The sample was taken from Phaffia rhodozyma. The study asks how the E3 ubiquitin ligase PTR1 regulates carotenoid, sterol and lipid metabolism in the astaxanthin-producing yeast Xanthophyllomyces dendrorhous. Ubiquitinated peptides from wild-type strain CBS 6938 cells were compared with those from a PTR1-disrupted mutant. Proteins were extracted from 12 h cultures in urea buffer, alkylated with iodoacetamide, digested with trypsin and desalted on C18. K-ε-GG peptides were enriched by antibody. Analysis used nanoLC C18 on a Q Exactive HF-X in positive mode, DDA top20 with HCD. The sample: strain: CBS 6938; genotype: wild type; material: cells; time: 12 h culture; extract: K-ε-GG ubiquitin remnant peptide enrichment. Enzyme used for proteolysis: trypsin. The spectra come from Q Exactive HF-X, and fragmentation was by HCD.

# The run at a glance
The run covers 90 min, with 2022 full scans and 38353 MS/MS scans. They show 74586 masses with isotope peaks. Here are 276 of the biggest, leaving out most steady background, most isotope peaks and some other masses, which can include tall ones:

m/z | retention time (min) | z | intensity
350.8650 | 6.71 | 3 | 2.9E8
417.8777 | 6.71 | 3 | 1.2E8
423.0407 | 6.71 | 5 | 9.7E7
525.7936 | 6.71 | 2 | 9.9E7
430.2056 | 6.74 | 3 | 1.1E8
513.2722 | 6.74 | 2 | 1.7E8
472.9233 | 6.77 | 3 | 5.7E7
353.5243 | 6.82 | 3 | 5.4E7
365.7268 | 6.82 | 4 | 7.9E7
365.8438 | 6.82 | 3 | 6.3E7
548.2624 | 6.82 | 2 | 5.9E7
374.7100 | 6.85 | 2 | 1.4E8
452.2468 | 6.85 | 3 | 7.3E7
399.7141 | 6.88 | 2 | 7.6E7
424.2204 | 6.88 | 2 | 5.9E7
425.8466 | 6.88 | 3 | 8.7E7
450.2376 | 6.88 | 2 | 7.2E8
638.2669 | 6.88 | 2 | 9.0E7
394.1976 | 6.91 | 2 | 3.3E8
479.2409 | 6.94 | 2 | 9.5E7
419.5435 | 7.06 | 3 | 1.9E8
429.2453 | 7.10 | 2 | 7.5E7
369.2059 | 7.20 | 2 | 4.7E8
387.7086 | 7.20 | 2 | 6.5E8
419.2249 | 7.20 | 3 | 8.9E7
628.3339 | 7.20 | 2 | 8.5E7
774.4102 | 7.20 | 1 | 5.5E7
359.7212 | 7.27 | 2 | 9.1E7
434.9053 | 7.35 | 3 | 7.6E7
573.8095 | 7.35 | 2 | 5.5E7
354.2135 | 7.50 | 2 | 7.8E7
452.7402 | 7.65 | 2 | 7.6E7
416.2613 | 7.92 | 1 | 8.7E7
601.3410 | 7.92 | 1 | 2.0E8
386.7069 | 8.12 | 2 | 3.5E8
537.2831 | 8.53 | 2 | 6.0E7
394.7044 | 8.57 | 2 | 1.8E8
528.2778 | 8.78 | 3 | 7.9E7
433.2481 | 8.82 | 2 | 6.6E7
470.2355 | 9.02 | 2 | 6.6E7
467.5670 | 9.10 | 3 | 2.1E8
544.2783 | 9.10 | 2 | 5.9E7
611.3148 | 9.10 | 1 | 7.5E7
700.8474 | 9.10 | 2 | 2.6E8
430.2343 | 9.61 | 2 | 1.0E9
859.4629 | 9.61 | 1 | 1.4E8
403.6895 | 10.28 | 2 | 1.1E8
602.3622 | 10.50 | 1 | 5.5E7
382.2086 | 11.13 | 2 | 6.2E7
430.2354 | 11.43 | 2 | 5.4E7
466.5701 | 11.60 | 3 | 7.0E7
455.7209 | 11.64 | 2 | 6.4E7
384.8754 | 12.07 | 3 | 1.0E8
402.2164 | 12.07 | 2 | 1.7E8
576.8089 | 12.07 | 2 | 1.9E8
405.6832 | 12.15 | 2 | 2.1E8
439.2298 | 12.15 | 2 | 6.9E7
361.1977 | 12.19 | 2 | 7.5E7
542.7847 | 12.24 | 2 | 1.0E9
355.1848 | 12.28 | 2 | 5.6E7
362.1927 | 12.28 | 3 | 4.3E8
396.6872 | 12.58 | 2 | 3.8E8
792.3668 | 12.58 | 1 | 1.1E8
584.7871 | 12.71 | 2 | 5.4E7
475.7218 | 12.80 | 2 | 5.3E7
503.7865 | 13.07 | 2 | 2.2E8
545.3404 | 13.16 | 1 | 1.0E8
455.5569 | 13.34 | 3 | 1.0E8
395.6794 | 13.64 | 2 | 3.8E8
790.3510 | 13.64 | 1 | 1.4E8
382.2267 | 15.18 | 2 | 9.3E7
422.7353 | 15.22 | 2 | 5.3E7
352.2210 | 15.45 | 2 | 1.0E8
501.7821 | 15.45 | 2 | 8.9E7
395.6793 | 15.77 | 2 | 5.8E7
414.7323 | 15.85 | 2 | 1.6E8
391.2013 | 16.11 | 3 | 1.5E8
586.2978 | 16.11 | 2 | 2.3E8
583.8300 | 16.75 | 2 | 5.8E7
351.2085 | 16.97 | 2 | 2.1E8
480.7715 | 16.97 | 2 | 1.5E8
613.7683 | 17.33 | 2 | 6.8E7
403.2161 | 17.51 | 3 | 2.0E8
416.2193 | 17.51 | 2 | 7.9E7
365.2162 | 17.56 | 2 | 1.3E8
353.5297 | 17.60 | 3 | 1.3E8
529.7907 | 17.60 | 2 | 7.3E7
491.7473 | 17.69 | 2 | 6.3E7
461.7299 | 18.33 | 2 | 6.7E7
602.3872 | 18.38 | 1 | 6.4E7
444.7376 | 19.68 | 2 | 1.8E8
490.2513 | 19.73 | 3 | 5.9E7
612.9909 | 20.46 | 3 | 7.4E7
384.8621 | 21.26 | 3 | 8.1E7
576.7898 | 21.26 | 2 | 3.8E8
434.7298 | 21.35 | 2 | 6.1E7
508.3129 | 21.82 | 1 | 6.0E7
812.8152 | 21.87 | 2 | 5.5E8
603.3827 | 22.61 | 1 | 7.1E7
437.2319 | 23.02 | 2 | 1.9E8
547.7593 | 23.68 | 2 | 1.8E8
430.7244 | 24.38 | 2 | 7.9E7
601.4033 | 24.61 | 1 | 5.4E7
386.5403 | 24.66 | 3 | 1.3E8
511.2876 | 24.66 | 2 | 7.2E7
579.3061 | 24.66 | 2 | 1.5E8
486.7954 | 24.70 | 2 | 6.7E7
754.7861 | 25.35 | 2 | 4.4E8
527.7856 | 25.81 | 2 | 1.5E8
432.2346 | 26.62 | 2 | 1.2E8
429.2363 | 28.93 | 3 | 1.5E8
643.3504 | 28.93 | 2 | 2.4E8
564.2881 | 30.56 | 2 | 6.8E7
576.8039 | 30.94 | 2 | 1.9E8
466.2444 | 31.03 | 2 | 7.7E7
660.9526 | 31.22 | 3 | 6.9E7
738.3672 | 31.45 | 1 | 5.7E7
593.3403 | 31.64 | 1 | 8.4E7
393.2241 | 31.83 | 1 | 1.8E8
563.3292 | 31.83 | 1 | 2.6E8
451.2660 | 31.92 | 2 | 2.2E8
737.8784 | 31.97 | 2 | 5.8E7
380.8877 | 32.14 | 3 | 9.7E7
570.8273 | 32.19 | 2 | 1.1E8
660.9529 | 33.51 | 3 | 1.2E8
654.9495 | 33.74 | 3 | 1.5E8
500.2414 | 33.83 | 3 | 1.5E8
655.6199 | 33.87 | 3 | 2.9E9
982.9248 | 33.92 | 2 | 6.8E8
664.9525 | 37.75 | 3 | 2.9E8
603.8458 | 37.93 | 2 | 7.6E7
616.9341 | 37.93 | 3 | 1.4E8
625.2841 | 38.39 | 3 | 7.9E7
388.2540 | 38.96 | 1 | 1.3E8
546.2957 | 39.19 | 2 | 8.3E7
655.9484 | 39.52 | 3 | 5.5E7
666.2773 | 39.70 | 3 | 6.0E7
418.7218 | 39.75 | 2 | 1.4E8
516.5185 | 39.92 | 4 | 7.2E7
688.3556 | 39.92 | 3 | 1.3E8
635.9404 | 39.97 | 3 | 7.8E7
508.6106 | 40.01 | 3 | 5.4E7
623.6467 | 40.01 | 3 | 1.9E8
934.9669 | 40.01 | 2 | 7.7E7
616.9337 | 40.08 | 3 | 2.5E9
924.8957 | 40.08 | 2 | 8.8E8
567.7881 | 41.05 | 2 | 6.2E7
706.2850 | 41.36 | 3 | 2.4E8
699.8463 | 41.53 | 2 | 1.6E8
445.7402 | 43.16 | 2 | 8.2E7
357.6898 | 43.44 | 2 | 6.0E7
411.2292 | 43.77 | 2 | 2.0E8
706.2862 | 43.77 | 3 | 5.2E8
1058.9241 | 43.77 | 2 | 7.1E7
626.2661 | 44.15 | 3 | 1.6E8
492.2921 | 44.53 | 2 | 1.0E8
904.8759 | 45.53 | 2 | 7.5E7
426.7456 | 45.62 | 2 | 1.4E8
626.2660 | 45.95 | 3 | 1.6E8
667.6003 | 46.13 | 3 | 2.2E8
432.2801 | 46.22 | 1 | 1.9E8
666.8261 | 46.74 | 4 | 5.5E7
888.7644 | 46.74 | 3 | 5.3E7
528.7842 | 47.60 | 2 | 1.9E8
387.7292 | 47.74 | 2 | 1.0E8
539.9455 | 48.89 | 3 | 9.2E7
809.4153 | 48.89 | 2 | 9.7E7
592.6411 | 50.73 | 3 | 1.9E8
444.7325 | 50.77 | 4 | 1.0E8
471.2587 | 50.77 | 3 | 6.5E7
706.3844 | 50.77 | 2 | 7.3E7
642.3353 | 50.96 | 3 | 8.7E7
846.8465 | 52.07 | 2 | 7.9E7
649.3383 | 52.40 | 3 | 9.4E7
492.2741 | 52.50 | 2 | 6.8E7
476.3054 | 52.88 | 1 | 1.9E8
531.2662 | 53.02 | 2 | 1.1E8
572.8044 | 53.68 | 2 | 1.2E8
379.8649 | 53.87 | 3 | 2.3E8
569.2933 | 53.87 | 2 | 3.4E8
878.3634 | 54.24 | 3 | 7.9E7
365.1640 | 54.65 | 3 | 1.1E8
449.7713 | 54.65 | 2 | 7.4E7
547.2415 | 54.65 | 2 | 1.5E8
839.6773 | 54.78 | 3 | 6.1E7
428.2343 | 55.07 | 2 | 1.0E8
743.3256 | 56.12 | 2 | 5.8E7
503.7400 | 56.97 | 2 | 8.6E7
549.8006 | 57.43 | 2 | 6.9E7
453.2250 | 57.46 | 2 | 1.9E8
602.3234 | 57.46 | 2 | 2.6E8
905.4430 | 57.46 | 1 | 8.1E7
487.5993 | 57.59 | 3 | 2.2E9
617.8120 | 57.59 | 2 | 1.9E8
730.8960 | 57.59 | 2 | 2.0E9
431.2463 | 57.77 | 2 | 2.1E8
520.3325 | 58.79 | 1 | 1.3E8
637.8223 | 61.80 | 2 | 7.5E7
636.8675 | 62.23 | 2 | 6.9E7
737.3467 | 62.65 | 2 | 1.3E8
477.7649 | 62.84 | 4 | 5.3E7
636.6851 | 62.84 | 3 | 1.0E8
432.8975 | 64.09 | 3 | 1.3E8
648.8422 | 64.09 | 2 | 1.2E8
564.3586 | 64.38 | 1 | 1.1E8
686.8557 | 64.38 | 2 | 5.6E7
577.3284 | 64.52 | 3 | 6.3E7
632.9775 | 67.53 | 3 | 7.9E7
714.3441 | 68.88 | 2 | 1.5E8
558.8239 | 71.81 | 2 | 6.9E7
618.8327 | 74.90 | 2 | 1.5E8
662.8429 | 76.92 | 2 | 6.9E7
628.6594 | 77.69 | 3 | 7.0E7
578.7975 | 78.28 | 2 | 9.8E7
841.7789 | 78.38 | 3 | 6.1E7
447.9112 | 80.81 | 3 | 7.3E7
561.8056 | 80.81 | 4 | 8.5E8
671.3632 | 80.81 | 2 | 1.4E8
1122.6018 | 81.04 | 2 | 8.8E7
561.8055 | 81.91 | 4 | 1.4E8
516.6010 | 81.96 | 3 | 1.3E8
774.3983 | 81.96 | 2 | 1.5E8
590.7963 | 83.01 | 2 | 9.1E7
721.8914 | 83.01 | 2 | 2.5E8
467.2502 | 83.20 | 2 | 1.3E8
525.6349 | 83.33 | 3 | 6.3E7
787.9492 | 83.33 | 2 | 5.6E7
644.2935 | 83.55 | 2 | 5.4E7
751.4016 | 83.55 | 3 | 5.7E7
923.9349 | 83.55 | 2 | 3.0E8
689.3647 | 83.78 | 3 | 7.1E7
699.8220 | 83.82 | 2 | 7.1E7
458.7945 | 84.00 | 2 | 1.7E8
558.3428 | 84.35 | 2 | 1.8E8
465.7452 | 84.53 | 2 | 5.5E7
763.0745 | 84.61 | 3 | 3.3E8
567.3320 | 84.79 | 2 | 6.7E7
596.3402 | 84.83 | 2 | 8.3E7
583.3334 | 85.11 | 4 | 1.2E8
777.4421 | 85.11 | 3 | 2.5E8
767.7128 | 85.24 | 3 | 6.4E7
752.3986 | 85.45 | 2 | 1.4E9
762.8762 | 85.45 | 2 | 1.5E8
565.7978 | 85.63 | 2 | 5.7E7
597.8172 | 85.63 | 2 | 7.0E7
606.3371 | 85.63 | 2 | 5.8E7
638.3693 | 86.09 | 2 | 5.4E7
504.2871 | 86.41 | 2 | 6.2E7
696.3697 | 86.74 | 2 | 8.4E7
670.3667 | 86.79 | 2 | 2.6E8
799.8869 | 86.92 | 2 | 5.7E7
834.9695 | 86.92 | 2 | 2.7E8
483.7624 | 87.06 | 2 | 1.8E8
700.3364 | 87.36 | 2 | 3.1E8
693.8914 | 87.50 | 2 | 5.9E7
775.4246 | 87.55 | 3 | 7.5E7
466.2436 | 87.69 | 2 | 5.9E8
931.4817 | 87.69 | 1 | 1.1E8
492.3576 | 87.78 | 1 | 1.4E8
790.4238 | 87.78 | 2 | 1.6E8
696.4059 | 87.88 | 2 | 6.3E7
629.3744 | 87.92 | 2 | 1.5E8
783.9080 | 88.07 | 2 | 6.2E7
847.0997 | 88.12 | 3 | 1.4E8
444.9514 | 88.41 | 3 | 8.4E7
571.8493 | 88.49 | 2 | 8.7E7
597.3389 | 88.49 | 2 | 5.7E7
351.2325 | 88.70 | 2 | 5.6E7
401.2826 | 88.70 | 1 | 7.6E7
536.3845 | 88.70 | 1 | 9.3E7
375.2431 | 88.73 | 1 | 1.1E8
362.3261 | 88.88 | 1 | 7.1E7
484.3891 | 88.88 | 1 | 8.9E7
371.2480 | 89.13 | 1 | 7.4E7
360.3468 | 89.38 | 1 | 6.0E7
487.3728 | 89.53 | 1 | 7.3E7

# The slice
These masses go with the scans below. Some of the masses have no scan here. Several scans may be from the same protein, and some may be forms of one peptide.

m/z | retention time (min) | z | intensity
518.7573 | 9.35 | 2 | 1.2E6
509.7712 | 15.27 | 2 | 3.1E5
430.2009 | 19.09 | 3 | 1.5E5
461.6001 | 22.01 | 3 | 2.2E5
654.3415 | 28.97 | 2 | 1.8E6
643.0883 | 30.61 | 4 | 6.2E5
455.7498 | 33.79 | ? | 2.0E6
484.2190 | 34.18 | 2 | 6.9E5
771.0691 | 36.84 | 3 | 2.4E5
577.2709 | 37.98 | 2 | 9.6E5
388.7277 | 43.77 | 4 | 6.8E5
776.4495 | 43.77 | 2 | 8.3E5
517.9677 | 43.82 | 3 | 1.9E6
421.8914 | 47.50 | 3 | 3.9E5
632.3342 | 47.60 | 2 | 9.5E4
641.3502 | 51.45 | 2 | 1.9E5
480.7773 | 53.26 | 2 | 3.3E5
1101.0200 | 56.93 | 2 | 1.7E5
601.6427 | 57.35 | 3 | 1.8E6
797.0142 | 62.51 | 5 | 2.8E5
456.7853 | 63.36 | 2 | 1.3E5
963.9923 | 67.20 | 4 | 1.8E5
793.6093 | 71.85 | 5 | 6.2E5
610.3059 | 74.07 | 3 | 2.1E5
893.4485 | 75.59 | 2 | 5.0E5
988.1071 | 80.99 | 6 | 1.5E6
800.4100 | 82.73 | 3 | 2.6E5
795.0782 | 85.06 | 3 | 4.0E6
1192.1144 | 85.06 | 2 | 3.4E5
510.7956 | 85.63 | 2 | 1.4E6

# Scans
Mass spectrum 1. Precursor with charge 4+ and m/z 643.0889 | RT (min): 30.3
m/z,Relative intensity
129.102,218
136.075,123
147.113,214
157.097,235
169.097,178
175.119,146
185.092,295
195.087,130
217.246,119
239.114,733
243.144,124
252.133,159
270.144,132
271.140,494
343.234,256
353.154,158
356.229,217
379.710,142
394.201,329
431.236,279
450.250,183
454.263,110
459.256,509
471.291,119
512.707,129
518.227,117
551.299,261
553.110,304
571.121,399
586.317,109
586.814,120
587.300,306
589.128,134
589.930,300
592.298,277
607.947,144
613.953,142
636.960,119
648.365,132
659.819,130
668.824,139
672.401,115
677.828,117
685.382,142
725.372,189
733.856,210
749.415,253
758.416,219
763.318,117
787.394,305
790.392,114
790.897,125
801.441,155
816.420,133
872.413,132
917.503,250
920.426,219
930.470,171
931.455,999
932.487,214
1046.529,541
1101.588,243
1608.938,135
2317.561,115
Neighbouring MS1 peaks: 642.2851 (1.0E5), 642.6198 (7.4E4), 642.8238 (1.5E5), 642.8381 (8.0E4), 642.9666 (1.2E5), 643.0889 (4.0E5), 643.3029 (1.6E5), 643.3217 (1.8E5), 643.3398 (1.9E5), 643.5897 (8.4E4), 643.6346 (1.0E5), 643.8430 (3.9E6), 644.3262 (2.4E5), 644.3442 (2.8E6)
Ions assigned: {"147.11": "y1+", "648.37": "y6+", "749.42": "y7+", "917.50": "y9+", "459.26": "y9++", "1101.59": "y11+", "551.30": "y11++", "677.83": "b12++", "129.10": "y1-H2O+", "450.25": "y9-H2O++", "668.82": "b12-H2O++", "725.37": "b13-H2O++"}
Call: EK[GG]NADKPSTPATLPSPATASTNKK with an M+1 precursor
Chance of being right: 75%
Next best: EKNADK[GG]PSTPATLPSPATASTNKK with an M+1 precursor (confidence 15%)
Positional isomers that this scan does not fully resolve.

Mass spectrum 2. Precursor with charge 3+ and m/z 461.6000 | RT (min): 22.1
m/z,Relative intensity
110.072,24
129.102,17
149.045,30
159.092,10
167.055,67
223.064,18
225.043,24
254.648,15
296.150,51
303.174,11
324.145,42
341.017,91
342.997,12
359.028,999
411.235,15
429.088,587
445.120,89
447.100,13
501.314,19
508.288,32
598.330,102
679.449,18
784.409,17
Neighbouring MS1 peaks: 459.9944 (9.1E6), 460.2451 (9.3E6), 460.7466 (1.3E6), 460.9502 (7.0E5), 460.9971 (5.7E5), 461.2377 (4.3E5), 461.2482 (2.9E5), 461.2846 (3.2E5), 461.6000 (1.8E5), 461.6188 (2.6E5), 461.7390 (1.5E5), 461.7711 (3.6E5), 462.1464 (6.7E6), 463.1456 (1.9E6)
Ions assigned: {"501.31": "y5+"}
Call: TRPGEK[GG]VGIVGR
Chance of being right: 55%
Next best: none of these (confidence 45%)

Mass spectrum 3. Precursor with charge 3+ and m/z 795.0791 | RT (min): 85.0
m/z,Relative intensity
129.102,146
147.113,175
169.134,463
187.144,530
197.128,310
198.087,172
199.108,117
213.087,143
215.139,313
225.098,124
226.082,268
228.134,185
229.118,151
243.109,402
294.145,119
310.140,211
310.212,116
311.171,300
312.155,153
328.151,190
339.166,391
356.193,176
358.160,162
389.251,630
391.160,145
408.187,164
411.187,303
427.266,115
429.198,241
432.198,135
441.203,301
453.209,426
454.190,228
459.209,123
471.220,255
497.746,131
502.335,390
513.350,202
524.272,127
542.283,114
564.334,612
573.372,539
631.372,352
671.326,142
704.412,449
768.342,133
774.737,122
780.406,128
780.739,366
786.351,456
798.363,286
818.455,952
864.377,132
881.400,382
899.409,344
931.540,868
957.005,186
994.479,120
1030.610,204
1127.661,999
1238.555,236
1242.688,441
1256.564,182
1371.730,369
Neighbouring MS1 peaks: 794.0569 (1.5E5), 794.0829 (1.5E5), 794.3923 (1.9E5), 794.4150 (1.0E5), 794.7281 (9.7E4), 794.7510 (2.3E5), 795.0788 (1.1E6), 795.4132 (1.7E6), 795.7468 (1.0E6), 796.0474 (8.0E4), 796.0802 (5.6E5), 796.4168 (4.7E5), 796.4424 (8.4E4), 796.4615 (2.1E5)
Ions assigned: {"147.11": "y1+", "389.25": "y2+", "502.34": "y3+", "573.37": "y4+", "704.41": "y5+", "818.46": "y6+", "931.54": "y7+", "1030.61": "y8+", "1127.66": "y9+", "564.33": "y9++", "1242.69": "y10+", "1371.73": "y11+", "957.01": "y16++", "243.11": "b2+", "356.19": "b3+", "471.22": "b4+", "798.36": "b7+", "899.41": "b8+", "1256.56": "b11+", "129.10": "y1-H2O+", "225.10": "b2-H2O+", "226.08": "b2-NH3+", "339.17": "b3-NH3+", "453.21": "b4-H2O+", "454.19": "b4-NH3+", "881.40": "b8-H2O+", "994.48": "b9-H2O+", "1238.56": "b11-H2O+", "169.13": "internal-PV-CO", "187.14": "internal-TI-CO", "197.13": "internal-PV", "199.11": "internal-PT", "213.09": "internal-DP", "215.14": "internal-TI", "228.13": "internal-NL", "229.12": "internal-LD", "310.14": "internal-PTE-H2O", "310.21": "internal-PVL", "312.16": "internal-DPV", "328.15": "internal-PTE", "358.16": "internal-IED", "427.27": "internal-ALK[GG]", "429.20": "internal-PTET", "459.21": "internal-TIED", "542.28": "internal-PTETI", "671.33": "internal-PTETIE"}
Call: QNLDPTETIEDPVLNMALK[GG]K
Chance of being right: 99%

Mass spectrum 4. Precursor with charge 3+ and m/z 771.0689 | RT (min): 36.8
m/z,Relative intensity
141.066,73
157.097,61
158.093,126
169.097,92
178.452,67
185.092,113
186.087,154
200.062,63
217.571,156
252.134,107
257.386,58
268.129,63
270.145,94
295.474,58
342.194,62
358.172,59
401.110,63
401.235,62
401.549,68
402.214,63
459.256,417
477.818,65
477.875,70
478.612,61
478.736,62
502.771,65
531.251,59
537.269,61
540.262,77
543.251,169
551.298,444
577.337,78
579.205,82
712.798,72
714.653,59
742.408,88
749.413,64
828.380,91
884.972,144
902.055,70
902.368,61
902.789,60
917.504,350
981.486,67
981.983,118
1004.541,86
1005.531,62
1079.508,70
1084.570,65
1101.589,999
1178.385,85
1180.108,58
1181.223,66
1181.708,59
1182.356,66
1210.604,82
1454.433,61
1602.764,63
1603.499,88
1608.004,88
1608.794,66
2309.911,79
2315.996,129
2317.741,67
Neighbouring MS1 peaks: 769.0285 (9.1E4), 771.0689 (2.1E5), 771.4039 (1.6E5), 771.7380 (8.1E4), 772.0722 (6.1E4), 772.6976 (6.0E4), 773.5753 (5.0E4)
Ions assigned: {"749.41": "y7+", "917.50": "y9+", "459.26": "y9++", "1004.54": "y10+", "502.77": "y10++", "1101.59": "y11+", "551.30": "y11++", "742.41": "y15++", "884.97": "y18++", "186.09": "b2+", "543.25": "b4+", "828.38": "b7+", "1210.60": "b11+", "402.21": "y8-NH3++", "1084.57": "y11-NH3+", "1079.51": "b10-H2O+", "540.26": "b10-H2O++", "158.09": "a2+", "157.10": "internal-PS-CO", "169.10": "internal-PA", "185.09": "internal-PS", "252.13": "internal-TPA-H2O", "270.15": "internal-TPA", "358.17": "internal-DK[GG]"}
Call: NADK[GG]PSTPATLPSPATASTNKK
Chance of being right: 90%

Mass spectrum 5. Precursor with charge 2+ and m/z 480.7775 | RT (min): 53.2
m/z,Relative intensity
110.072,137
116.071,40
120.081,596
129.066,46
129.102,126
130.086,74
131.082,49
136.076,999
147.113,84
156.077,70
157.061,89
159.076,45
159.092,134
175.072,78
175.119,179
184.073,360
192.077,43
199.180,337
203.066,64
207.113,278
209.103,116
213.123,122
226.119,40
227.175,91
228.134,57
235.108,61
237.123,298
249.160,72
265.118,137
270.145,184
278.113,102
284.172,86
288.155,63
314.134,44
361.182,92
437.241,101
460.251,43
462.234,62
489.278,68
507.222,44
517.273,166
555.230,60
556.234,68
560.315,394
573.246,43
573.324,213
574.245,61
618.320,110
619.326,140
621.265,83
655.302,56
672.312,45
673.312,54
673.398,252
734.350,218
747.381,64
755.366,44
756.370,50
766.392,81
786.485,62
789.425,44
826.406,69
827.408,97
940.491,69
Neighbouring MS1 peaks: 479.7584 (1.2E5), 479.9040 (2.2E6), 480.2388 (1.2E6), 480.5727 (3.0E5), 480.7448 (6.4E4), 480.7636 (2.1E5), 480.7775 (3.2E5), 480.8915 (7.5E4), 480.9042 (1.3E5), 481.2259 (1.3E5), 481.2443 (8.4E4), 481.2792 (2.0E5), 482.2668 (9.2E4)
Ions assigned: {"175.12": "y1+", "489.28": "y4+", "560.32": "y5+", "673.40": "y6+", "786.49": "y7+", "175.07": "b2+", "288.16": "b3+", "157.06": "b2-H2O+", "270.15": "b3-H2O+"}
Call: SSLIANISR
Chance of being right: 99%
Likely also present: AHGGYSVFTGVGER [z=3] - b2+ 209.10, y3+ 361.18, y4+ 460.25, y5+ 517.27, b6+ 573.25, y6+ 618.32, b7+ 672.31

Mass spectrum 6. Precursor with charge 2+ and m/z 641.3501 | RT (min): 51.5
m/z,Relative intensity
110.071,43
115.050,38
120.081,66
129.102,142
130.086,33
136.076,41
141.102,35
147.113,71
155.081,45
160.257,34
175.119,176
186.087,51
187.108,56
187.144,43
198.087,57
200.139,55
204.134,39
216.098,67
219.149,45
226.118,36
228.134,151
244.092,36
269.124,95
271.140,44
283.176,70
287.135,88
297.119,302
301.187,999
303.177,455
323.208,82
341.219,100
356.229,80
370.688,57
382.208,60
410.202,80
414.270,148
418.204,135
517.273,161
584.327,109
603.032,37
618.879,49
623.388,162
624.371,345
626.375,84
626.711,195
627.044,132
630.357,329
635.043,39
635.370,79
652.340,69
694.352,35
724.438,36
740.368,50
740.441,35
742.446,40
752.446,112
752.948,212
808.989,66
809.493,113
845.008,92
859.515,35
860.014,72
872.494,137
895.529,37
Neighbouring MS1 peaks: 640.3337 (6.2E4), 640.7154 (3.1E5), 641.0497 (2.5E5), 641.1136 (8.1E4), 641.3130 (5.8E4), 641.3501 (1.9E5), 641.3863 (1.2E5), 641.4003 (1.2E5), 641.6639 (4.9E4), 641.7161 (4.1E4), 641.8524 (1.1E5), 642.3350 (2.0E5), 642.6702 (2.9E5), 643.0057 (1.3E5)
Ions assigned: {"175.12": "y1+", "303.18": "y2+", "418.20": "y3+", "517.27": "y4+", "630.36": "y5+", "872.49": "y6+", "297.12": "b3+", "410.20": "b4+", "652.34": "b5+", "269.12": "a3+", "382.21": "a4+"}
Call: [Gln->pyro-Glu]-QGQLK[GG]IVDQR
Chance of being right: 99%

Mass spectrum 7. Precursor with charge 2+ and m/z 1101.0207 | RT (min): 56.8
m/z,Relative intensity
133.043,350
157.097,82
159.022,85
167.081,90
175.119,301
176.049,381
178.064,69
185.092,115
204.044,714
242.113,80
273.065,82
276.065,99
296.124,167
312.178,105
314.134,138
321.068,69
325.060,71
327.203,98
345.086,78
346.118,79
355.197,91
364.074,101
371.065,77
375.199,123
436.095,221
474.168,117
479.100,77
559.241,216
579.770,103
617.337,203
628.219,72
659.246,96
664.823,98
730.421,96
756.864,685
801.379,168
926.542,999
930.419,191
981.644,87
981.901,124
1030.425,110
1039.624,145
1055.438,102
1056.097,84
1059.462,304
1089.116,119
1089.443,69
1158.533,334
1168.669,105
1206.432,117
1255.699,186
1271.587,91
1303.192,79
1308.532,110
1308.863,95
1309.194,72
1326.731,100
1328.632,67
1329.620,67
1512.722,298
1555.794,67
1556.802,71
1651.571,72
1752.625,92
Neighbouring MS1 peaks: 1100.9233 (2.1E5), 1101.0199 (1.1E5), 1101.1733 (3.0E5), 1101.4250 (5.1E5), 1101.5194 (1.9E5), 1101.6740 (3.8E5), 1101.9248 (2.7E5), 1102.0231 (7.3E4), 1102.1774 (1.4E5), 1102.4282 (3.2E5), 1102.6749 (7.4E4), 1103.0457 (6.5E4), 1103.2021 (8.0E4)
Ions assigned: {"175.12": "y1+", "375.20": "y3+", "617.34": "y4+", "730.42": "y5+", "926.54": "y7+", "1039.62": "y8+", "1168.67": "y9+", "1255.70": "y10+", "1326.73": "y11+", "1555.79": "y13+", "628.22": "b6-H2O+", "1556.80": "y13+ isotope"}
Call: ENGTDENDASEIPVIK[GG]AER
Chance of being right: 99%

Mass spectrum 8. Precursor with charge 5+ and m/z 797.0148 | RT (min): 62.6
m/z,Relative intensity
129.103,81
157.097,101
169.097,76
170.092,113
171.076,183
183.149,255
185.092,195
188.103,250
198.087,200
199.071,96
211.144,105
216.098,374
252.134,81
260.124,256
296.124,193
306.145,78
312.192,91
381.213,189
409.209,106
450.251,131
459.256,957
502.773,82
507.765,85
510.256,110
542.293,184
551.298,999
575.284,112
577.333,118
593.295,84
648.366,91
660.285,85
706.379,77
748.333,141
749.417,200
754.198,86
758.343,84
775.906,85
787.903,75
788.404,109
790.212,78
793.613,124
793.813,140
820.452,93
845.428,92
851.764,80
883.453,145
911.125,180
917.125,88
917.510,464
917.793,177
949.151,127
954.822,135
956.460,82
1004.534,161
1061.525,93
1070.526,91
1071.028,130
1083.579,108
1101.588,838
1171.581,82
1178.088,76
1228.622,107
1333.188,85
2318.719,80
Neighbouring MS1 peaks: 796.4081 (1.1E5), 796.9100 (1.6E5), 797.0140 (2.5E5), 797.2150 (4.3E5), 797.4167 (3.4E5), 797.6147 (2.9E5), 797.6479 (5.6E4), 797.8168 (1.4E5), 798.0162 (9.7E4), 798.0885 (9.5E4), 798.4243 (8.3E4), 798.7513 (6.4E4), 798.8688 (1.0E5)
Ions assigned: {"577.33": "y5+", "648.37": "y6+", "749.42": "y7+", "820.45": "y8+", "917.51": "y9+", "459.26": "y9++", "1004.53": "y10+", "502.77": "y10++", "1101.59": "y11+", "551.30": "y11++", "216.10": "b2+", "1171.58": "b11+", "129.10": "y1-H2O+", "450.25": "y9-H2O++", "1083.58": "y11-H2O+", "542.29": "y11-H2O++", "198.09": "b2-H2O+", "199.07": "b2-NH3+", "296.12": "b3-NH3+", "409.21": "b4-NH3+", "510.26": "b5-NH3+", "188.10": "a2+", "793.61": "precursor-NH3^5", "157.10": "internal-SP-CO", "169.10": "internal-PA", "183.15": "internal-PI-CO", "185.09": "internal-SP", "211.14": "internal-PI", "260.12": "internal-TAS", "312.19": "internal-PIT", "793.81": "precursor-NH3^5 isotope"}
Call: QSPITTLVESDNKEK[GG]NADKPSTPATLPSPATASTNKK
Chance of being right: 30%
Next best: QSPITTLVESDNK[GG]EKNADKPSTPATLPSPATASTNKK (confidence 30%); QSPITTLVESDNKEKNADK[GG]PSTPATLPSPATASTNKK (confidence 30%)
Positional isomers that this scan does not fully resolve.

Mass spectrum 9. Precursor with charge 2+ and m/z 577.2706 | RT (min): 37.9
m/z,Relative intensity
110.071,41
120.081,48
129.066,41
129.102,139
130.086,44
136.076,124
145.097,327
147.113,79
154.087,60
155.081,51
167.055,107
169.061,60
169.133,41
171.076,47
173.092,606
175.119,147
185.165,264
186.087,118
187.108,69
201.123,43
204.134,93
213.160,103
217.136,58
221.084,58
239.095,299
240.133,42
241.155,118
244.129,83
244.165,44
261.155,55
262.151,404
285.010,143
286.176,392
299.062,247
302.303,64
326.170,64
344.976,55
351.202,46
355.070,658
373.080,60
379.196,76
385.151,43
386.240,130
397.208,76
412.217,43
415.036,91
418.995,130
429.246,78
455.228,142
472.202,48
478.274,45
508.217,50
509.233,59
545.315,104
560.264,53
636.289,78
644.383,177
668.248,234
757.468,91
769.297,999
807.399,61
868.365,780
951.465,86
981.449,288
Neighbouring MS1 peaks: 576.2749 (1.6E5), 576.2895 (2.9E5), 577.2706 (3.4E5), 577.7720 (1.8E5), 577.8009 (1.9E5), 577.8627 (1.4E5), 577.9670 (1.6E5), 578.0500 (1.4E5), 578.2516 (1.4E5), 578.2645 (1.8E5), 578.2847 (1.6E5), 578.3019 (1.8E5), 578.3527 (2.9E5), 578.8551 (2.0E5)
Ions assigned: {"175.12": "y1+", "262.15": "y2+", "508.22": "y4+", "668.25": "y5+", "769.30": "y6+", "385.15": "y6++", "868.37": "y7+", "981.45": "y8+", "173.09": "b2+", "286.18": "b3+", "155.08": "b2-H2O+", "145.10": "a2+", "185.17": "internal-IV-CO", "201.12": "internal-VT", "213.16": "internal-IV"}
Call: TAIVTC[Carbamidomethyl]MDSR
Chance of being right: 99%

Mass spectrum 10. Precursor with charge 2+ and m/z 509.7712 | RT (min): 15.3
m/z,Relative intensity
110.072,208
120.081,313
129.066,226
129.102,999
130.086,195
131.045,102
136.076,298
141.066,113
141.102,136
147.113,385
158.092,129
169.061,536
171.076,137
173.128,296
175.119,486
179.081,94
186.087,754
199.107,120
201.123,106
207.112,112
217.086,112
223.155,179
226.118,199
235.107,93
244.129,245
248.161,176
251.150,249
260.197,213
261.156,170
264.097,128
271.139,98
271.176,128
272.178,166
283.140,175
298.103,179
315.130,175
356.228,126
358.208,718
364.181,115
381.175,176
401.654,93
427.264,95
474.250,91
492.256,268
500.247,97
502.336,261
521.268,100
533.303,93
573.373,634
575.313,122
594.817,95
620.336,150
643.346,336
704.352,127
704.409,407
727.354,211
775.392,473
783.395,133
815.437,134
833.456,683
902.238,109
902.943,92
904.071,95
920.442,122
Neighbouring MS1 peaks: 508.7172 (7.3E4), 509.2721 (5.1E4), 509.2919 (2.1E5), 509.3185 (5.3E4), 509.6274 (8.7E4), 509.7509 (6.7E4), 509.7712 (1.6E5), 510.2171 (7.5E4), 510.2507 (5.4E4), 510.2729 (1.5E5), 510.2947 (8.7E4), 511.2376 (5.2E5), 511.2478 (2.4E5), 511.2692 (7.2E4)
Ions assigned: {"147.11": "y1+", "260.20": "y2+", "502.34": "y3+", "573.37": "y4+", "704.41": "y5+", "833.46": "y6+", "186.09": "b2+", "315.13": "b3+", "129.10": "y1-H2O+", "130.09": "y1-NH3+", "169.06": "b2-NH3+", "298.10": "b3-NH3+", "158.09": "a2+", "427.26": "internal-AK[GG]L"}
Call: GQEMAK[GG]LK
Chance of being right: 99%

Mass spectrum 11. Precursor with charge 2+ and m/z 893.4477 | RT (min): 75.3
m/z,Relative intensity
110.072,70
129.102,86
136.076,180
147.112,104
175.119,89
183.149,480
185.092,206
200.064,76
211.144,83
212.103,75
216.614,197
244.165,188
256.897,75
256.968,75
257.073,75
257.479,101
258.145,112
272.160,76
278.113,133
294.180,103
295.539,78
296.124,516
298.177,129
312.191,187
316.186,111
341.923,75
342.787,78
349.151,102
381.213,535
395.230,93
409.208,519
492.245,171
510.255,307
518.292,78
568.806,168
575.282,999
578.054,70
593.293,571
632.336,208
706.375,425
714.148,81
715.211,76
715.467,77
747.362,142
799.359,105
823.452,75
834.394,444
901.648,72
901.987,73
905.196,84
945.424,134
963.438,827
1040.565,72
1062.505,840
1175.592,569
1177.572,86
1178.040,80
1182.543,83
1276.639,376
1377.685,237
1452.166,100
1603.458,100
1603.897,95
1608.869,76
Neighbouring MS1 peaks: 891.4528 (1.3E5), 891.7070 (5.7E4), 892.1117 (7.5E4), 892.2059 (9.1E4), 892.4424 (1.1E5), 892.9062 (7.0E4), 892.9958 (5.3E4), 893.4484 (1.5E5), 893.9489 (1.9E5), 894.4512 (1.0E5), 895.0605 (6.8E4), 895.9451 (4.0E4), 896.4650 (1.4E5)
Ions assigned: {"147.11": "y1+", "518.29": "y3+", "632.34": "y4+", "747.36": "y5+", "834.39": "y6+", "963.44": "y7+", "1062.51": "y8+", "1175.59": "y9+", "1276.64": "y10+", "1377.69": "y11+", "296.12": "b3+", "409.21": "b4+", "510.26": "b5+", "823.45": "b8+", "129.10": "y1-H2O+", "258.15": "y2-H2O+", "945.42": "y7-H2O+", "278.11": "b3-H2O+", "492.25": "b5-H2O+", "593.29": "b6-H2O+", "706.38": "b7-H2O+", "381.21": "a4+", "183.15": "internal-PI-CO", "185.09": "internal-SP", "211.14": "internal-PI", "294.18": "internal-PIT-H2O", "298.18": "internal-SPI", "312.19": "internal-PIT", "316.19": "internal-ITT"}
Call: [Gln->pyro-Glu]-QSPITTLVESDNK[GG]EK
Chance of being right: 99%

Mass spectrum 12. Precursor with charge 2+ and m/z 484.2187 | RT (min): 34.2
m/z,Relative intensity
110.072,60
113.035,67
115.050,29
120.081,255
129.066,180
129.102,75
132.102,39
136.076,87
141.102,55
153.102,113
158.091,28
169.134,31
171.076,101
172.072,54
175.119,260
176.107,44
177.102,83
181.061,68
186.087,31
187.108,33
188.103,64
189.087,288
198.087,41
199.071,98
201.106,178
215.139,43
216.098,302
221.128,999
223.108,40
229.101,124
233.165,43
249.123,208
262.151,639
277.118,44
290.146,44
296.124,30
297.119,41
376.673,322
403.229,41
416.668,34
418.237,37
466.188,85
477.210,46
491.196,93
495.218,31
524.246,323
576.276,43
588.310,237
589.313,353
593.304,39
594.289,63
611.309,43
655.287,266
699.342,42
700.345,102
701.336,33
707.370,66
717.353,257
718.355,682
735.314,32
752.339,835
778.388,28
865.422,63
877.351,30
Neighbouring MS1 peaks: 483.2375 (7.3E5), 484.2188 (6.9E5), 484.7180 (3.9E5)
Ions assigned: {"175.12": "y1+", "262.15": "y2+", "524.25": "y4+", "655.29": "y5+", "752.34": "y6+", "376.67": "y6++", "216.10": "b2+", "158.09": "y1-NH3+", "735.31": "y6-NH3+", "198.09": "b2-H2O+", "199.07": "b2-NH3+", "296.12": "b3-NH3+", "188.10": "a2+", "491.20": "internal-PMFD", "120.08": "Imm-F"}
Call: TNPMFDSR
Chance of being right: 98%

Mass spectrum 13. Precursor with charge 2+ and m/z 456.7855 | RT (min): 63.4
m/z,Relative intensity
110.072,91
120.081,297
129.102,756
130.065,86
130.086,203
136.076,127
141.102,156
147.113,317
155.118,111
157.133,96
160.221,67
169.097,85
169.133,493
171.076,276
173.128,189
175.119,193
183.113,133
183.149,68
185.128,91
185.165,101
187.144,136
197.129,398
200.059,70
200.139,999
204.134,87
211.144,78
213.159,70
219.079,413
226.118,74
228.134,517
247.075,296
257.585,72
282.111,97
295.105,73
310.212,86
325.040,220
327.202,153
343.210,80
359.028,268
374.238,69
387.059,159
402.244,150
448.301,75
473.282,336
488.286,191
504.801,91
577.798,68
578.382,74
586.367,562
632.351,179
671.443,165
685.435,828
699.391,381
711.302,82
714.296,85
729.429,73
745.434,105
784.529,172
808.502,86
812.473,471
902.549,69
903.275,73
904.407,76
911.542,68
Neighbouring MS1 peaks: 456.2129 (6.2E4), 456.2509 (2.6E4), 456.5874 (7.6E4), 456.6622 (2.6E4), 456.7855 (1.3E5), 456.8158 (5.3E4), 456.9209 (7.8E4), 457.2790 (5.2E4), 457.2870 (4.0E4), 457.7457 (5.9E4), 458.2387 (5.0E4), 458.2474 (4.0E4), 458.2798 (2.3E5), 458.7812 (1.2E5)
Ions assigned: {"175.12": "y1+", "402.24": "y4+", "473.28": "y5+", "586.37": "y6+", "685.44": "y7+", "228.13": "b2+", "327.20": "b3+", "200.14": "a2+"}
Call: NIVLAGIGR
Chance of being right: 98%

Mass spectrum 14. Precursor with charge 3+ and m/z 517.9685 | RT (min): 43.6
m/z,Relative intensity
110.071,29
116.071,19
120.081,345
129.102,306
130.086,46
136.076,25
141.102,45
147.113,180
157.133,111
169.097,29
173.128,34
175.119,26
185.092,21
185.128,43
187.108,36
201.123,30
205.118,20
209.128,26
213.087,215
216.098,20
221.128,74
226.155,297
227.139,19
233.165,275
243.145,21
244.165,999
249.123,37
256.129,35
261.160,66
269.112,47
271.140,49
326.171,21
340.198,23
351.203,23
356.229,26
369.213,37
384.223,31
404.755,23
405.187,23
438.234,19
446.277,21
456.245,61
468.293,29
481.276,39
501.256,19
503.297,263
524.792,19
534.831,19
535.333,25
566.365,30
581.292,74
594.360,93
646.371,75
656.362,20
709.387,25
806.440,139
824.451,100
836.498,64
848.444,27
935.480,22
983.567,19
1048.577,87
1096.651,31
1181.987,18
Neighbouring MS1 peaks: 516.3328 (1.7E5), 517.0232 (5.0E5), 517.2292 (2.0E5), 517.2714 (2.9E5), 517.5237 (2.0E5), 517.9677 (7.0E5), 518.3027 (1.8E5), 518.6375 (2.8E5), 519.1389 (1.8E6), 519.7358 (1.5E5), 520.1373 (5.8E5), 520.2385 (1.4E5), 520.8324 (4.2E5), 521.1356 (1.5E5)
Ions assigned: {"147.11": "y1+", "244.17": "y2+", "456.25": "y4+", "656.36": "y6+", "824.45": "y8+", "646.37": "y11++", "261.16": "b2+", "503.30": "b3+", "983.57": "b8+", "1096.65": "b9+", "129.10": "y1-H2O+", "130.09": "y1-NH3+", "226.16": "y2-H2O+", "227.14": "y2-NH3+", "438.23": "y4-H2O+", "709.39": "y7-H2O+", "806.44": "y8-H2O+", "233.17": "a2+", "141.10": "internal-PA-CO", "169.10": "internal-PA", "173.13": "internal-SL-CO", "185.09": "internal-PD-CO", "201.12": "internal-SL", "213.09": "internal-PD", "256.13": "internal-PAS", "326.17": "internal-LPD", "340.20": "internal-K[GG]P", "356.23": "internal-LK[GG]", "369.21": "internal-PASL", "384.22": "internal-KPAS", "468.29": "internal-K[GG]PK", "481.28": "internal-PKPAS", "581.29": "internal-PASLPD", "594.36": "internal-PKPASL", "120.08": "Imm-F"}
Call: FLK[GG]PKPASLPDPK
Chance of being right: 90%
Next best: FLKPK[GG]PASLPDPK (confidence 10%)
Positional isomers that this scan does not fully resolve.

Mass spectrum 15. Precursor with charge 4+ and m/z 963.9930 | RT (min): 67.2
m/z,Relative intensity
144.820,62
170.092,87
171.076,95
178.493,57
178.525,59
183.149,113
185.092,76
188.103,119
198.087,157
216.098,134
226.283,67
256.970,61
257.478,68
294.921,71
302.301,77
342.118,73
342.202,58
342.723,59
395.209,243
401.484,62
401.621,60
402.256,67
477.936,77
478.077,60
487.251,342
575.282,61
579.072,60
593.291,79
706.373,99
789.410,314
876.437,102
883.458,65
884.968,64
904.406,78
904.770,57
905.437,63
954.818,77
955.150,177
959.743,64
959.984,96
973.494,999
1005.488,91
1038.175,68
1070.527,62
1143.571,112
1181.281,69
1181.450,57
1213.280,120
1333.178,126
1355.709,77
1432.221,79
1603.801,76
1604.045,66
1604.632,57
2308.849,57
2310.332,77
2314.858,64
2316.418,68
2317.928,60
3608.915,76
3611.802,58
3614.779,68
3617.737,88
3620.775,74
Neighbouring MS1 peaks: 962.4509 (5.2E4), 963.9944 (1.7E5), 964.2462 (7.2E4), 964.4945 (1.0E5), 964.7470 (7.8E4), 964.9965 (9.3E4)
Ions assigned: {"789.41": "y8+", "395.21": "y8++", "876.44": "y9+", "973.49": "y10+", "487.25": "y10++", "1355.71": "y14+", "884.97": "y18++", "1038.18": "y29+++", "1213.28": "y34+++", "216.10": "b2+", "1333.18": "y25-NH3++", "3620.78": "y34-NH3+", "198.09": "b2-H2O+", "1432.22": "b26-NH3++", "188.10": "a2+", "959.74": "precursor-NH3++++", "185.09": "internal-SP", "342.20": "internal-LVE"}
Call: QSPITTLVESDNK[GG]EKNADKPSTPATLPSPATASTNK
Chance of being right: 30%
Next best: QSPITTLVESDNKEK[GG]NADKPSTPATLPSPATASTNK (confidence 25%); QSPITTLVESDNKEKNADK[GG]PSTPATLPSPATASTNK (confidence 5%); none of these (confidence 40%)
Positional isomers that this scan does not fully resolve.

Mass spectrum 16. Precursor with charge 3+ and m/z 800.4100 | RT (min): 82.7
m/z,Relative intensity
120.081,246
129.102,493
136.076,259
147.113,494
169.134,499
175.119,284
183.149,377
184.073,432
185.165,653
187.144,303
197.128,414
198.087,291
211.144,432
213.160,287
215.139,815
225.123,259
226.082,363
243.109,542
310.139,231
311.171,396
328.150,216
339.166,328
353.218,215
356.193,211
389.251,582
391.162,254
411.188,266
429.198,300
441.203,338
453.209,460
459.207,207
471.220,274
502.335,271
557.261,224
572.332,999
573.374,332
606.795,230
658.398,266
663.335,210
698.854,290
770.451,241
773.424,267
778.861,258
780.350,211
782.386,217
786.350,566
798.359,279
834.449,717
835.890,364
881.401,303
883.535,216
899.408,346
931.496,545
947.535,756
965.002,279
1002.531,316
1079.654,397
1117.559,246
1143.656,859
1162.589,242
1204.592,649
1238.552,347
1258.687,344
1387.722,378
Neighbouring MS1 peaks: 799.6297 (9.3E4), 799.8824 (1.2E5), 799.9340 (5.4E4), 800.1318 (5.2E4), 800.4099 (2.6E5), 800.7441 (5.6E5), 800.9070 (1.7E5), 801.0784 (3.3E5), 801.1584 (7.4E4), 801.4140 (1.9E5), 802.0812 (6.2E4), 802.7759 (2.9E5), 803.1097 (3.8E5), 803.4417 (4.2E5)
Compared with scan 3, this peptide measures about 15.99 Da heavier. The peaks in common include scan 3's b3+, b4+, b7+, b8+, y1+, y2+, y3+ and y4+. Shifted by that mass, divided by the ion's charge: scan 3's y6+ to 834.45, y7+ to 947.54, y9+ to 1143.66, y9++ to 572.33, y10+ to 1258.69.
Ions assigned: {"147.11": "y1+", "389.25": "y2+", "502.34": "y3+", "573.37": "y4+", "834.45": "y6+", "947.54": "y7+", "1143.66": "y9+", "572.33": "y9++", "1258.69": "y10+", "1387.72": "y11+", "965.00": "y16++", "243.11": "b2+", "356.19": "b3+", "471.22": "b4+", "798.36": "b7+", "899.41": "b8+", "129.10": "y1-H2O+", "770.45": "y6-CH4SO+", "883.54": "y7-CH4SO+", "1079.65": "y9-CH4SO+", "226.08": "b2-NH3+", "339.17": "b3-NH3+", "453.21": "b4-H2O+", "780.35": "b7-H2O+", "881.40": "b8-H2O+", "1238.55": "b11-H2O+", "169.13": "internal-PV-CO", "185.17": "internal-VL-CO", "187.14": "internal-TI-CO", "197.13": "internal-PV", "213.16": "internal-VL", "215.14": "internal-TI", "310.14": "internal-PTE-H2O", "328.15": "internal-PTE", "429.20": "internal-PTET", "459.21": "internal-TIED"}
Call: QNLDPTETIEDPVLNM[Oxidation]ALK[GG]K
Chance of being right: 99%

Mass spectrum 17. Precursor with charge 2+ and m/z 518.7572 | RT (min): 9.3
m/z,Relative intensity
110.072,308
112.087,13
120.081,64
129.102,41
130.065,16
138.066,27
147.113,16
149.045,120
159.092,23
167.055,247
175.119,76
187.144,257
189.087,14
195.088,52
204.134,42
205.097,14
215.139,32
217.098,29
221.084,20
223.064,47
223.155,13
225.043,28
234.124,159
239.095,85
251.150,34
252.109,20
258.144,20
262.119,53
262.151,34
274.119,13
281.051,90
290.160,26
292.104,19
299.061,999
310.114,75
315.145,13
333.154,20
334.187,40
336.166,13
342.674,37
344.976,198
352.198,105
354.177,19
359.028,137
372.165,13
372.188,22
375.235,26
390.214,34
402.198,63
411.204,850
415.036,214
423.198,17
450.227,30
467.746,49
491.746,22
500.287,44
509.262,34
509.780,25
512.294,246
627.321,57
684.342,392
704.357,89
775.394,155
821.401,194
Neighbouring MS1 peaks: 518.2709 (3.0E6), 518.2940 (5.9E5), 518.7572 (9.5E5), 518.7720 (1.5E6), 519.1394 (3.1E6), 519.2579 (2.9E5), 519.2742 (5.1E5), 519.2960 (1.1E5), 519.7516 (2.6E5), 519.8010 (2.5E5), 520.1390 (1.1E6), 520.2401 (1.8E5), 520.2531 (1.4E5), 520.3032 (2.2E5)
Ions assigned: {"147.11": "y1+", "704.36": "y5+", "775.39": "y6+", "262.12": "b2+", "333.15": "b3+", "129.10": "y1-H2O+", "258.14": "y2-H2O+", "500.29": "y3-H2O+", "315.15": "b3-H2O+", "372.17": "b4-H2O+", "234.12": "a2+", "120.08": "Imm-F"}
Call: NFAGEK[GG]EK
Chance of being right: 90%

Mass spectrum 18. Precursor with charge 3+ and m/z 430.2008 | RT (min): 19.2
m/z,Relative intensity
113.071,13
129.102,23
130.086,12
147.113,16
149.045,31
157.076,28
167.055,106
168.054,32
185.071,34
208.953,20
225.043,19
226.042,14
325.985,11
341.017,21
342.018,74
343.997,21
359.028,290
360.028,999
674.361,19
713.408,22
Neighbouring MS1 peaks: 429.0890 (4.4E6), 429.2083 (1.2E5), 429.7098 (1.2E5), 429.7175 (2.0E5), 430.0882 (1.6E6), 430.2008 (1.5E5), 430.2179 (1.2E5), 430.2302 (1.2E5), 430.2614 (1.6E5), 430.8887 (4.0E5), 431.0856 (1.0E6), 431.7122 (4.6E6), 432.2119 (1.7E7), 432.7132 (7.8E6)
Ions assigned: none
Call: GMC[Carbamidomethyl]DK[GG]AHLSR
Chance of being right: 60%
Next best: none of these (confidence 40%)

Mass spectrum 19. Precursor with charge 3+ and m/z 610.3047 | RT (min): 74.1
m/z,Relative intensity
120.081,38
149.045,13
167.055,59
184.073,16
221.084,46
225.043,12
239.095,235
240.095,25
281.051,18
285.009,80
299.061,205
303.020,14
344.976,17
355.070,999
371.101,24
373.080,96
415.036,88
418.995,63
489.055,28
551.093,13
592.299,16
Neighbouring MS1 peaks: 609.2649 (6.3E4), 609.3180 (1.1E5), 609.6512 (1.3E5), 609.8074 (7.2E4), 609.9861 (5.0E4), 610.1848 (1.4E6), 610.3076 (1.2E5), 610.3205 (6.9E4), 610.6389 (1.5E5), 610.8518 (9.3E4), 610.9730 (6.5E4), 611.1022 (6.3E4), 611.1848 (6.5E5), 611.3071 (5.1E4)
Ions assigned: {"120.08": "Imm-F"}
Call: QAQTFNFNFKNVEK[GG]
Chance of being right: 40%
Next best: QAQTFNFNFK[GG]NVEK (confidence 20%); none of these (confidence 40%)
Positional isomers that this scan does not fully resolve.

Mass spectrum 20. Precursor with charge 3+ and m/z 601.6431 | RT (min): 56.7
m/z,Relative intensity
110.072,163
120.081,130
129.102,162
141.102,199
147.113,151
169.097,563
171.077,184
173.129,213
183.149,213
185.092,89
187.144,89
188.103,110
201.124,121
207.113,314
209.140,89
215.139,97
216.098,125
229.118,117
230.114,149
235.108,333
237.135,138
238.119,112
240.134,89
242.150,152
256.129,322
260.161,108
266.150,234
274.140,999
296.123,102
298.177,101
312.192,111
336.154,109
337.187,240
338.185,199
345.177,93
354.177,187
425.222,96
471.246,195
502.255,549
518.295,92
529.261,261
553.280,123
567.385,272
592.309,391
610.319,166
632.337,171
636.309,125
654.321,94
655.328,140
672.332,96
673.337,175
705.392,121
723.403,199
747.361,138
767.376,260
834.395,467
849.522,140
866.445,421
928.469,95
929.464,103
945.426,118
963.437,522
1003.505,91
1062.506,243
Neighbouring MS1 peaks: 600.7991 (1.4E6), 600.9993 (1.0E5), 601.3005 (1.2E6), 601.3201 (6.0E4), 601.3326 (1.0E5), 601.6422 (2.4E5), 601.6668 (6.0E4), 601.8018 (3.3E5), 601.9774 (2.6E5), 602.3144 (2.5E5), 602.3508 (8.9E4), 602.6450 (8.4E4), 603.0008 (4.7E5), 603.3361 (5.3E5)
Relative to scan 11, the neutral mass is about 17.03 Da heavier. The peaks in common include that scan's y1+, y3+, y4+, y5+, y6+, y7+ and y8+.
Ions assigned: {"147.11": "y1+", "518.30": "y3+", "632.34": "y4+", "747.36": "y5+", "834.40": "y6+", "963.44": "y7+", "1062.51": "y8+", "216.10": "b2+", "129.10": "y1-H2O+", "945.43": "y7-H2O+", "296.12": "b3-NH3+", "610.32": "b6-H2O+", "723.40": "b7-H2O+", "188.10": "a2+", "298.18": "internal-SPI", "312.19": "internal-PIT"}
Call: QSPITTLVESDNK[GG]EK
Chance of being right: 98%

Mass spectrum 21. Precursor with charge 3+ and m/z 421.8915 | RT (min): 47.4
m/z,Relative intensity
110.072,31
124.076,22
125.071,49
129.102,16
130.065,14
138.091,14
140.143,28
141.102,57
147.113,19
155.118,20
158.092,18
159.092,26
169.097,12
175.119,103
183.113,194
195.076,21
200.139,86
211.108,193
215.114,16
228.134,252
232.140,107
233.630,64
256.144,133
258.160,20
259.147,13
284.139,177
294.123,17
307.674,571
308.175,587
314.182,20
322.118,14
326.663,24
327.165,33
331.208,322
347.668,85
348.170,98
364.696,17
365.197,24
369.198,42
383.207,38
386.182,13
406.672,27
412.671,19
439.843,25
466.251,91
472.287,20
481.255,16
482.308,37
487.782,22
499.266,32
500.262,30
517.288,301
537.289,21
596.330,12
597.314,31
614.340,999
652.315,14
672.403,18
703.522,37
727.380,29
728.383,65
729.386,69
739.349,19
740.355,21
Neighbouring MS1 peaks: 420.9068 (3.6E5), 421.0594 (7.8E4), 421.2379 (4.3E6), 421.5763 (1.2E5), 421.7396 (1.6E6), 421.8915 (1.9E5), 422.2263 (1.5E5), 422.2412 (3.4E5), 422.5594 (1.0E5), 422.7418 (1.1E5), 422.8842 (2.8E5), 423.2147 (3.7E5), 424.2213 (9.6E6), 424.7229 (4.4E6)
Ions assigned: {"175.12": "y1+", "369.20": "y3+", "466.25": "y4+", "233.63": "y4++", "537.29": "y5+", "652.32": "y6+", "326.66": "y6++", "383.21": "y7++", "386.18": "b3+", "499.27": "b4+", "727.38": "b6+", "158.09": "y1-NH3+", "481.26": "b4-H2O+", "110.07": "Imm-H"}
Call: HFTLLDAPGHR
Chance of being right: 90%

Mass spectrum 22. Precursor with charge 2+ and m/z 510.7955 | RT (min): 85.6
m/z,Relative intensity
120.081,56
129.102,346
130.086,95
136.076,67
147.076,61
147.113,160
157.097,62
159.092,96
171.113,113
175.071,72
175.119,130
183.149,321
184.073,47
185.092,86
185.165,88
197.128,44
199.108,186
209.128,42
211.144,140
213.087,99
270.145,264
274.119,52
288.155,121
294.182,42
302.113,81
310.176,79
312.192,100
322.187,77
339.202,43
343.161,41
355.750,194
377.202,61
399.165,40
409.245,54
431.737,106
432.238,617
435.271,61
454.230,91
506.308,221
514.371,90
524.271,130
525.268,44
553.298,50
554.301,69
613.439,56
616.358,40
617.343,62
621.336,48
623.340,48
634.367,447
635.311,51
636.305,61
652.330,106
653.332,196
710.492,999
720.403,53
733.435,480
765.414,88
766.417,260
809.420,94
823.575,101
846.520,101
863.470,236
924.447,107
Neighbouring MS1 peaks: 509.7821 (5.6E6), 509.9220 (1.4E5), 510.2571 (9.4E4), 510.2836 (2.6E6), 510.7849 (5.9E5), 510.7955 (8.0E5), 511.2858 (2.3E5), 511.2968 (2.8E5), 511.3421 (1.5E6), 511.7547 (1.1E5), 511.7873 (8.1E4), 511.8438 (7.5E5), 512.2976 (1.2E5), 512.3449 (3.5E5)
Ions assigned: {"175.12": "y1+", "322.19": "y2+", "435.27": "y3+", "506.31": "y4+", "634.37": "y5+", "733.44": "y6+", "846.52": "y7+", "175.07": "b2+", "288.16": "b3+", "617.34": "y5-NH3+", "270.15": "b3-H2O+", "147.08": "a2+", "120.08": "Imm-F"}
Call: SSIVQALFR
Chance of being right: 99%
Likely also present: TPIPVILLR [z=2] - b2+ 199.11, b3+ 312.19, b4+ 409.25, y4+ 514.37, y5+ 613.44, y6+ 710.49, y7+ 823.58

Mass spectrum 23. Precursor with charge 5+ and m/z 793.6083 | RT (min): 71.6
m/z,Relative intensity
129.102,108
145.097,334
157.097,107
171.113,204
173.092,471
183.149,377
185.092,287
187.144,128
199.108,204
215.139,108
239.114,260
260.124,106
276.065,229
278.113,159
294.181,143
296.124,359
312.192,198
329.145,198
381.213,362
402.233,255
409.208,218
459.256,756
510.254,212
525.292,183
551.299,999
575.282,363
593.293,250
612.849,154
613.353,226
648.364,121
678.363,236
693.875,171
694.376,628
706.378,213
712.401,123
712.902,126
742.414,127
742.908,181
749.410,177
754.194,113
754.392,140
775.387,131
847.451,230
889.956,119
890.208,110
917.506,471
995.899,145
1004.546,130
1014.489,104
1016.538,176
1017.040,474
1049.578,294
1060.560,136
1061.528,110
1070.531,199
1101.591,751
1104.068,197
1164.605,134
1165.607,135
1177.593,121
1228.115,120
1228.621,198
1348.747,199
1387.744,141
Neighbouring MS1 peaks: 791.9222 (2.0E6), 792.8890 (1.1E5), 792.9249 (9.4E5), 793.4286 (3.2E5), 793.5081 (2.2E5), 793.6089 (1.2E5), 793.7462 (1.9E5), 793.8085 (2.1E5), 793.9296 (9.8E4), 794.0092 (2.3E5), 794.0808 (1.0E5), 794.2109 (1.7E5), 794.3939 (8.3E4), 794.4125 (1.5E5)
Ions assigned: {"648.36": "y6+", "749.41": "y7+", "917.51": "y9+", "459.26": "y9++", "1004.55": "y10+", "1101.59": "y11+", "551.30": "y11++", "693.88": "y14++", "742.41": "y15++", "296.12": "b3+", "409.21": "b4+", "510.25": "b5+", "129.10": "y1-H2O+", "278.11": "b3-H2O+", "593.29": "b6-H2O+", "706.38": "b7-H2O+", "381.21": "a4+", "294.18": "internal-PIT-H2O", "312.19": "internal-PIT"}
Call: [Gln->pyro-Glu]-QSPITTLVESDNK[GG]EKNADKPSTPATLPSPATASTNKK
Chance of being right: 35%
Next best: [Gln->pyro-Glu]-QSPITTLVESDNKEK[GG]NADKPSTPATLPSPATASTNKK (confidence 35%); [Gln->pyro-Glu]-QSPITTLVESDNKEKNADK[GG]PSTPATLPSPATASTNKK (confidence 20%)
Positional isomers that this scan does not fully resolve.
Likely also present: TASSPEITGAVSIDPTAQIHPSAK [z=3] - b2+ 173.09, b3+ 260.12, y4+ 402.23, y10+ 1049.58, y11+ 1164.61

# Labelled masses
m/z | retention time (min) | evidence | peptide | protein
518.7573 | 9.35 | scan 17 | NFAGEK[GG]EK | Multidrug resistance-associated abc transporter (A0A0F7SL25)
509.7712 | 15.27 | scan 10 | GQEMAK[GG]LK | Multidrug resistance-associated abc transporter (A0A0F7SL25)
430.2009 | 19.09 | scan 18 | GMC[Carbamidomethyl]DK[GG]AHLSR (uncertain) | Multidrug resistance-associated abc transporter (A0A0F7SL25), if the peptide is right
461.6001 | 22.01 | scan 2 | TRPGEK[GG]VGIVGR (uncertain) | Multidrug resistance-associated abc transporter (A0A0F7SL25), if the peptide is right
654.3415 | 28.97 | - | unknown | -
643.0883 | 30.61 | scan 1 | EK[GG]NADKPSTPATLPSPATASTNKK with an M+1 precursor (site uncertain) | Multidrug resistance-associated abc transporter (A0A0F7SL25)
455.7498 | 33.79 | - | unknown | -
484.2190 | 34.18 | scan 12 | TNPMFDSR | Carbonic anhydrase (A0A0F7SEJ9)
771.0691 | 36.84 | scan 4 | NADK[GG]PSTPATLPSPATASTNKK | Multidrug resistance-associated abc transporter (A0A0F7SL25)
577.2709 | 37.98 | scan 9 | TAIVTC[Carbamidomethyl]MDSR | Carbonic anhydrase (A0A0F7SEJ9)
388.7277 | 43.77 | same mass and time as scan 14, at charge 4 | FLK[GG]PKPASLPDPK (site uncertain) | Multidrug resistance-associated abc transporter (A0A0F7SL25)
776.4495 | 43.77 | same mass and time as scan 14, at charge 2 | FLK[GG]PKPASLPDPK (site uncertain) | Multidrug resistance-associated abc transporter (A0A0F7SL25)
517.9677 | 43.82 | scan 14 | FLK[GG]PKPASLPDPK (site uncertain) | Multidrug resistance-associated abc transporter (A0A0F7SL25)
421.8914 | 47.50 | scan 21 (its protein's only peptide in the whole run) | HFTLLDAPGHR | Elongation factor 1 alpha-like protein (A0A0F7SEC6) (rests on one peptide)
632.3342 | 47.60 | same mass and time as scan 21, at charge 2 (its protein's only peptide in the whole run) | HFTLLDAPGHR | Elongation factor 1 alpha-like protein (A0A0F7SEC6) (rests on one peptide)
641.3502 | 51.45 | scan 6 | [Gln->pyro-Glu]-QGQLK[GG]IVDQR | Multidrug resistance-associated abc transporter (A0A0F7SL25)
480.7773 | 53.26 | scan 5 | SSLIANISR | Multidrug resistance-associated abc transporter (A0A0F7SL25)
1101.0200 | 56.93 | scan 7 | ENGTDENDASEIPVIK[GG]AER | Multidrug resistance-associated abc transporter (A0A0F7SL25)
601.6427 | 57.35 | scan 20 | QSPITTLVESDNK[GG]EK | Multidrug resistance-associated abc transporter (A0A0F7SL25)
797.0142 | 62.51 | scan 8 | QSPITTLVESDNKEK[GG]NADKPSTPATLPSPATASTNKK (site uncertain) | Multidrug resistance-associated abc transporter (A0A0F7SL25)
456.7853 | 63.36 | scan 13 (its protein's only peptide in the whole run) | NIVLAGIGR | SMT3/SUMO-activating complex, AOS1/RAD31 component (A0A0F7SGD7) (rests on one peptide)
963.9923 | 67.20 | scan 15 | QSPITTLVESDNK[GG]EKNADKPSTPATLPSPATASTNK (only a guess) | Multidrug resistance-associated abc transporter (A0A0F7SL25), if the peptide is right
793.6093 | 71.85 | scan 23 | [Gln->pyro-Glu]-QSPITTLVESDNK[GG]EKNADKPSTPATLPSPATASTNKK (site uncertain) | Multidrug resistance-associated abc transporter (A0A0F7SL25)
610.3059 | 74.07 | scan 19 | QAQTFNFNFKNVEK[GG] (only a guess) | Vacuolar protein sorting-associated protein 26 (A0A0F7SRB9), if the peptide is right
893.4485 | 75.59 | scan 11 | [Gln->pyro-Glu]-QSPITTLVESDNK[GG]EK | Multidrug resistance-associated abc transporter (A0A0F7SL25)
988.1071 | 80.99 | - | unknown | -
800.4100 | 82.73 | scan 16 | QNLDPTETIEDPVLNM[Oxidation]ALK[GG]K | Multidrug resistance-associated abc transporter (A0A0F7SL25)
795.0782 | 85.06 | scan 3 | QNLDPTETIEDPVLNMALK[GG]K | Multidrug resistance-associated abc transporter (A0A0F7SL25)
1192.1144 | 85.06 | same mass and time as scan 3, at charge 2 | QNLDPTETIEDPVLNMALK[GG]K | Multidrug resistance-associated abc transporter (A0A0F7SL25)
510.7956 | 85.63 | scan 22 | SSIVQALFR | Multidrug resistance-associated abc transporter (A0A0F7SL25)

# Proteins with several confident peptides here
- Scans 1, 3, 4, 5, 6, 7, 8, 10, 11, 14, 16, 17, 20, 22 and 23: 12 peptides of Multidrug resistance-associated abc transporter (A0A0F7SL25, Phaffia rhodozyma). These scans cover residues 647-659, 742-778, 907-915, 1002-1011, 1043-1050, 1174-1181, 1434-1452, 1850-1858 and 1902-1921 of its 2074 residues. Scans 2, 15 and 18 may belong here too.
- Scans 9 and 12: 2 peptides of Carbonic anhydrase (A0A0F7SEJ9, Phaffia rhodozyma). These scans cover residues 36-45 and 165-172 of its 215 residues.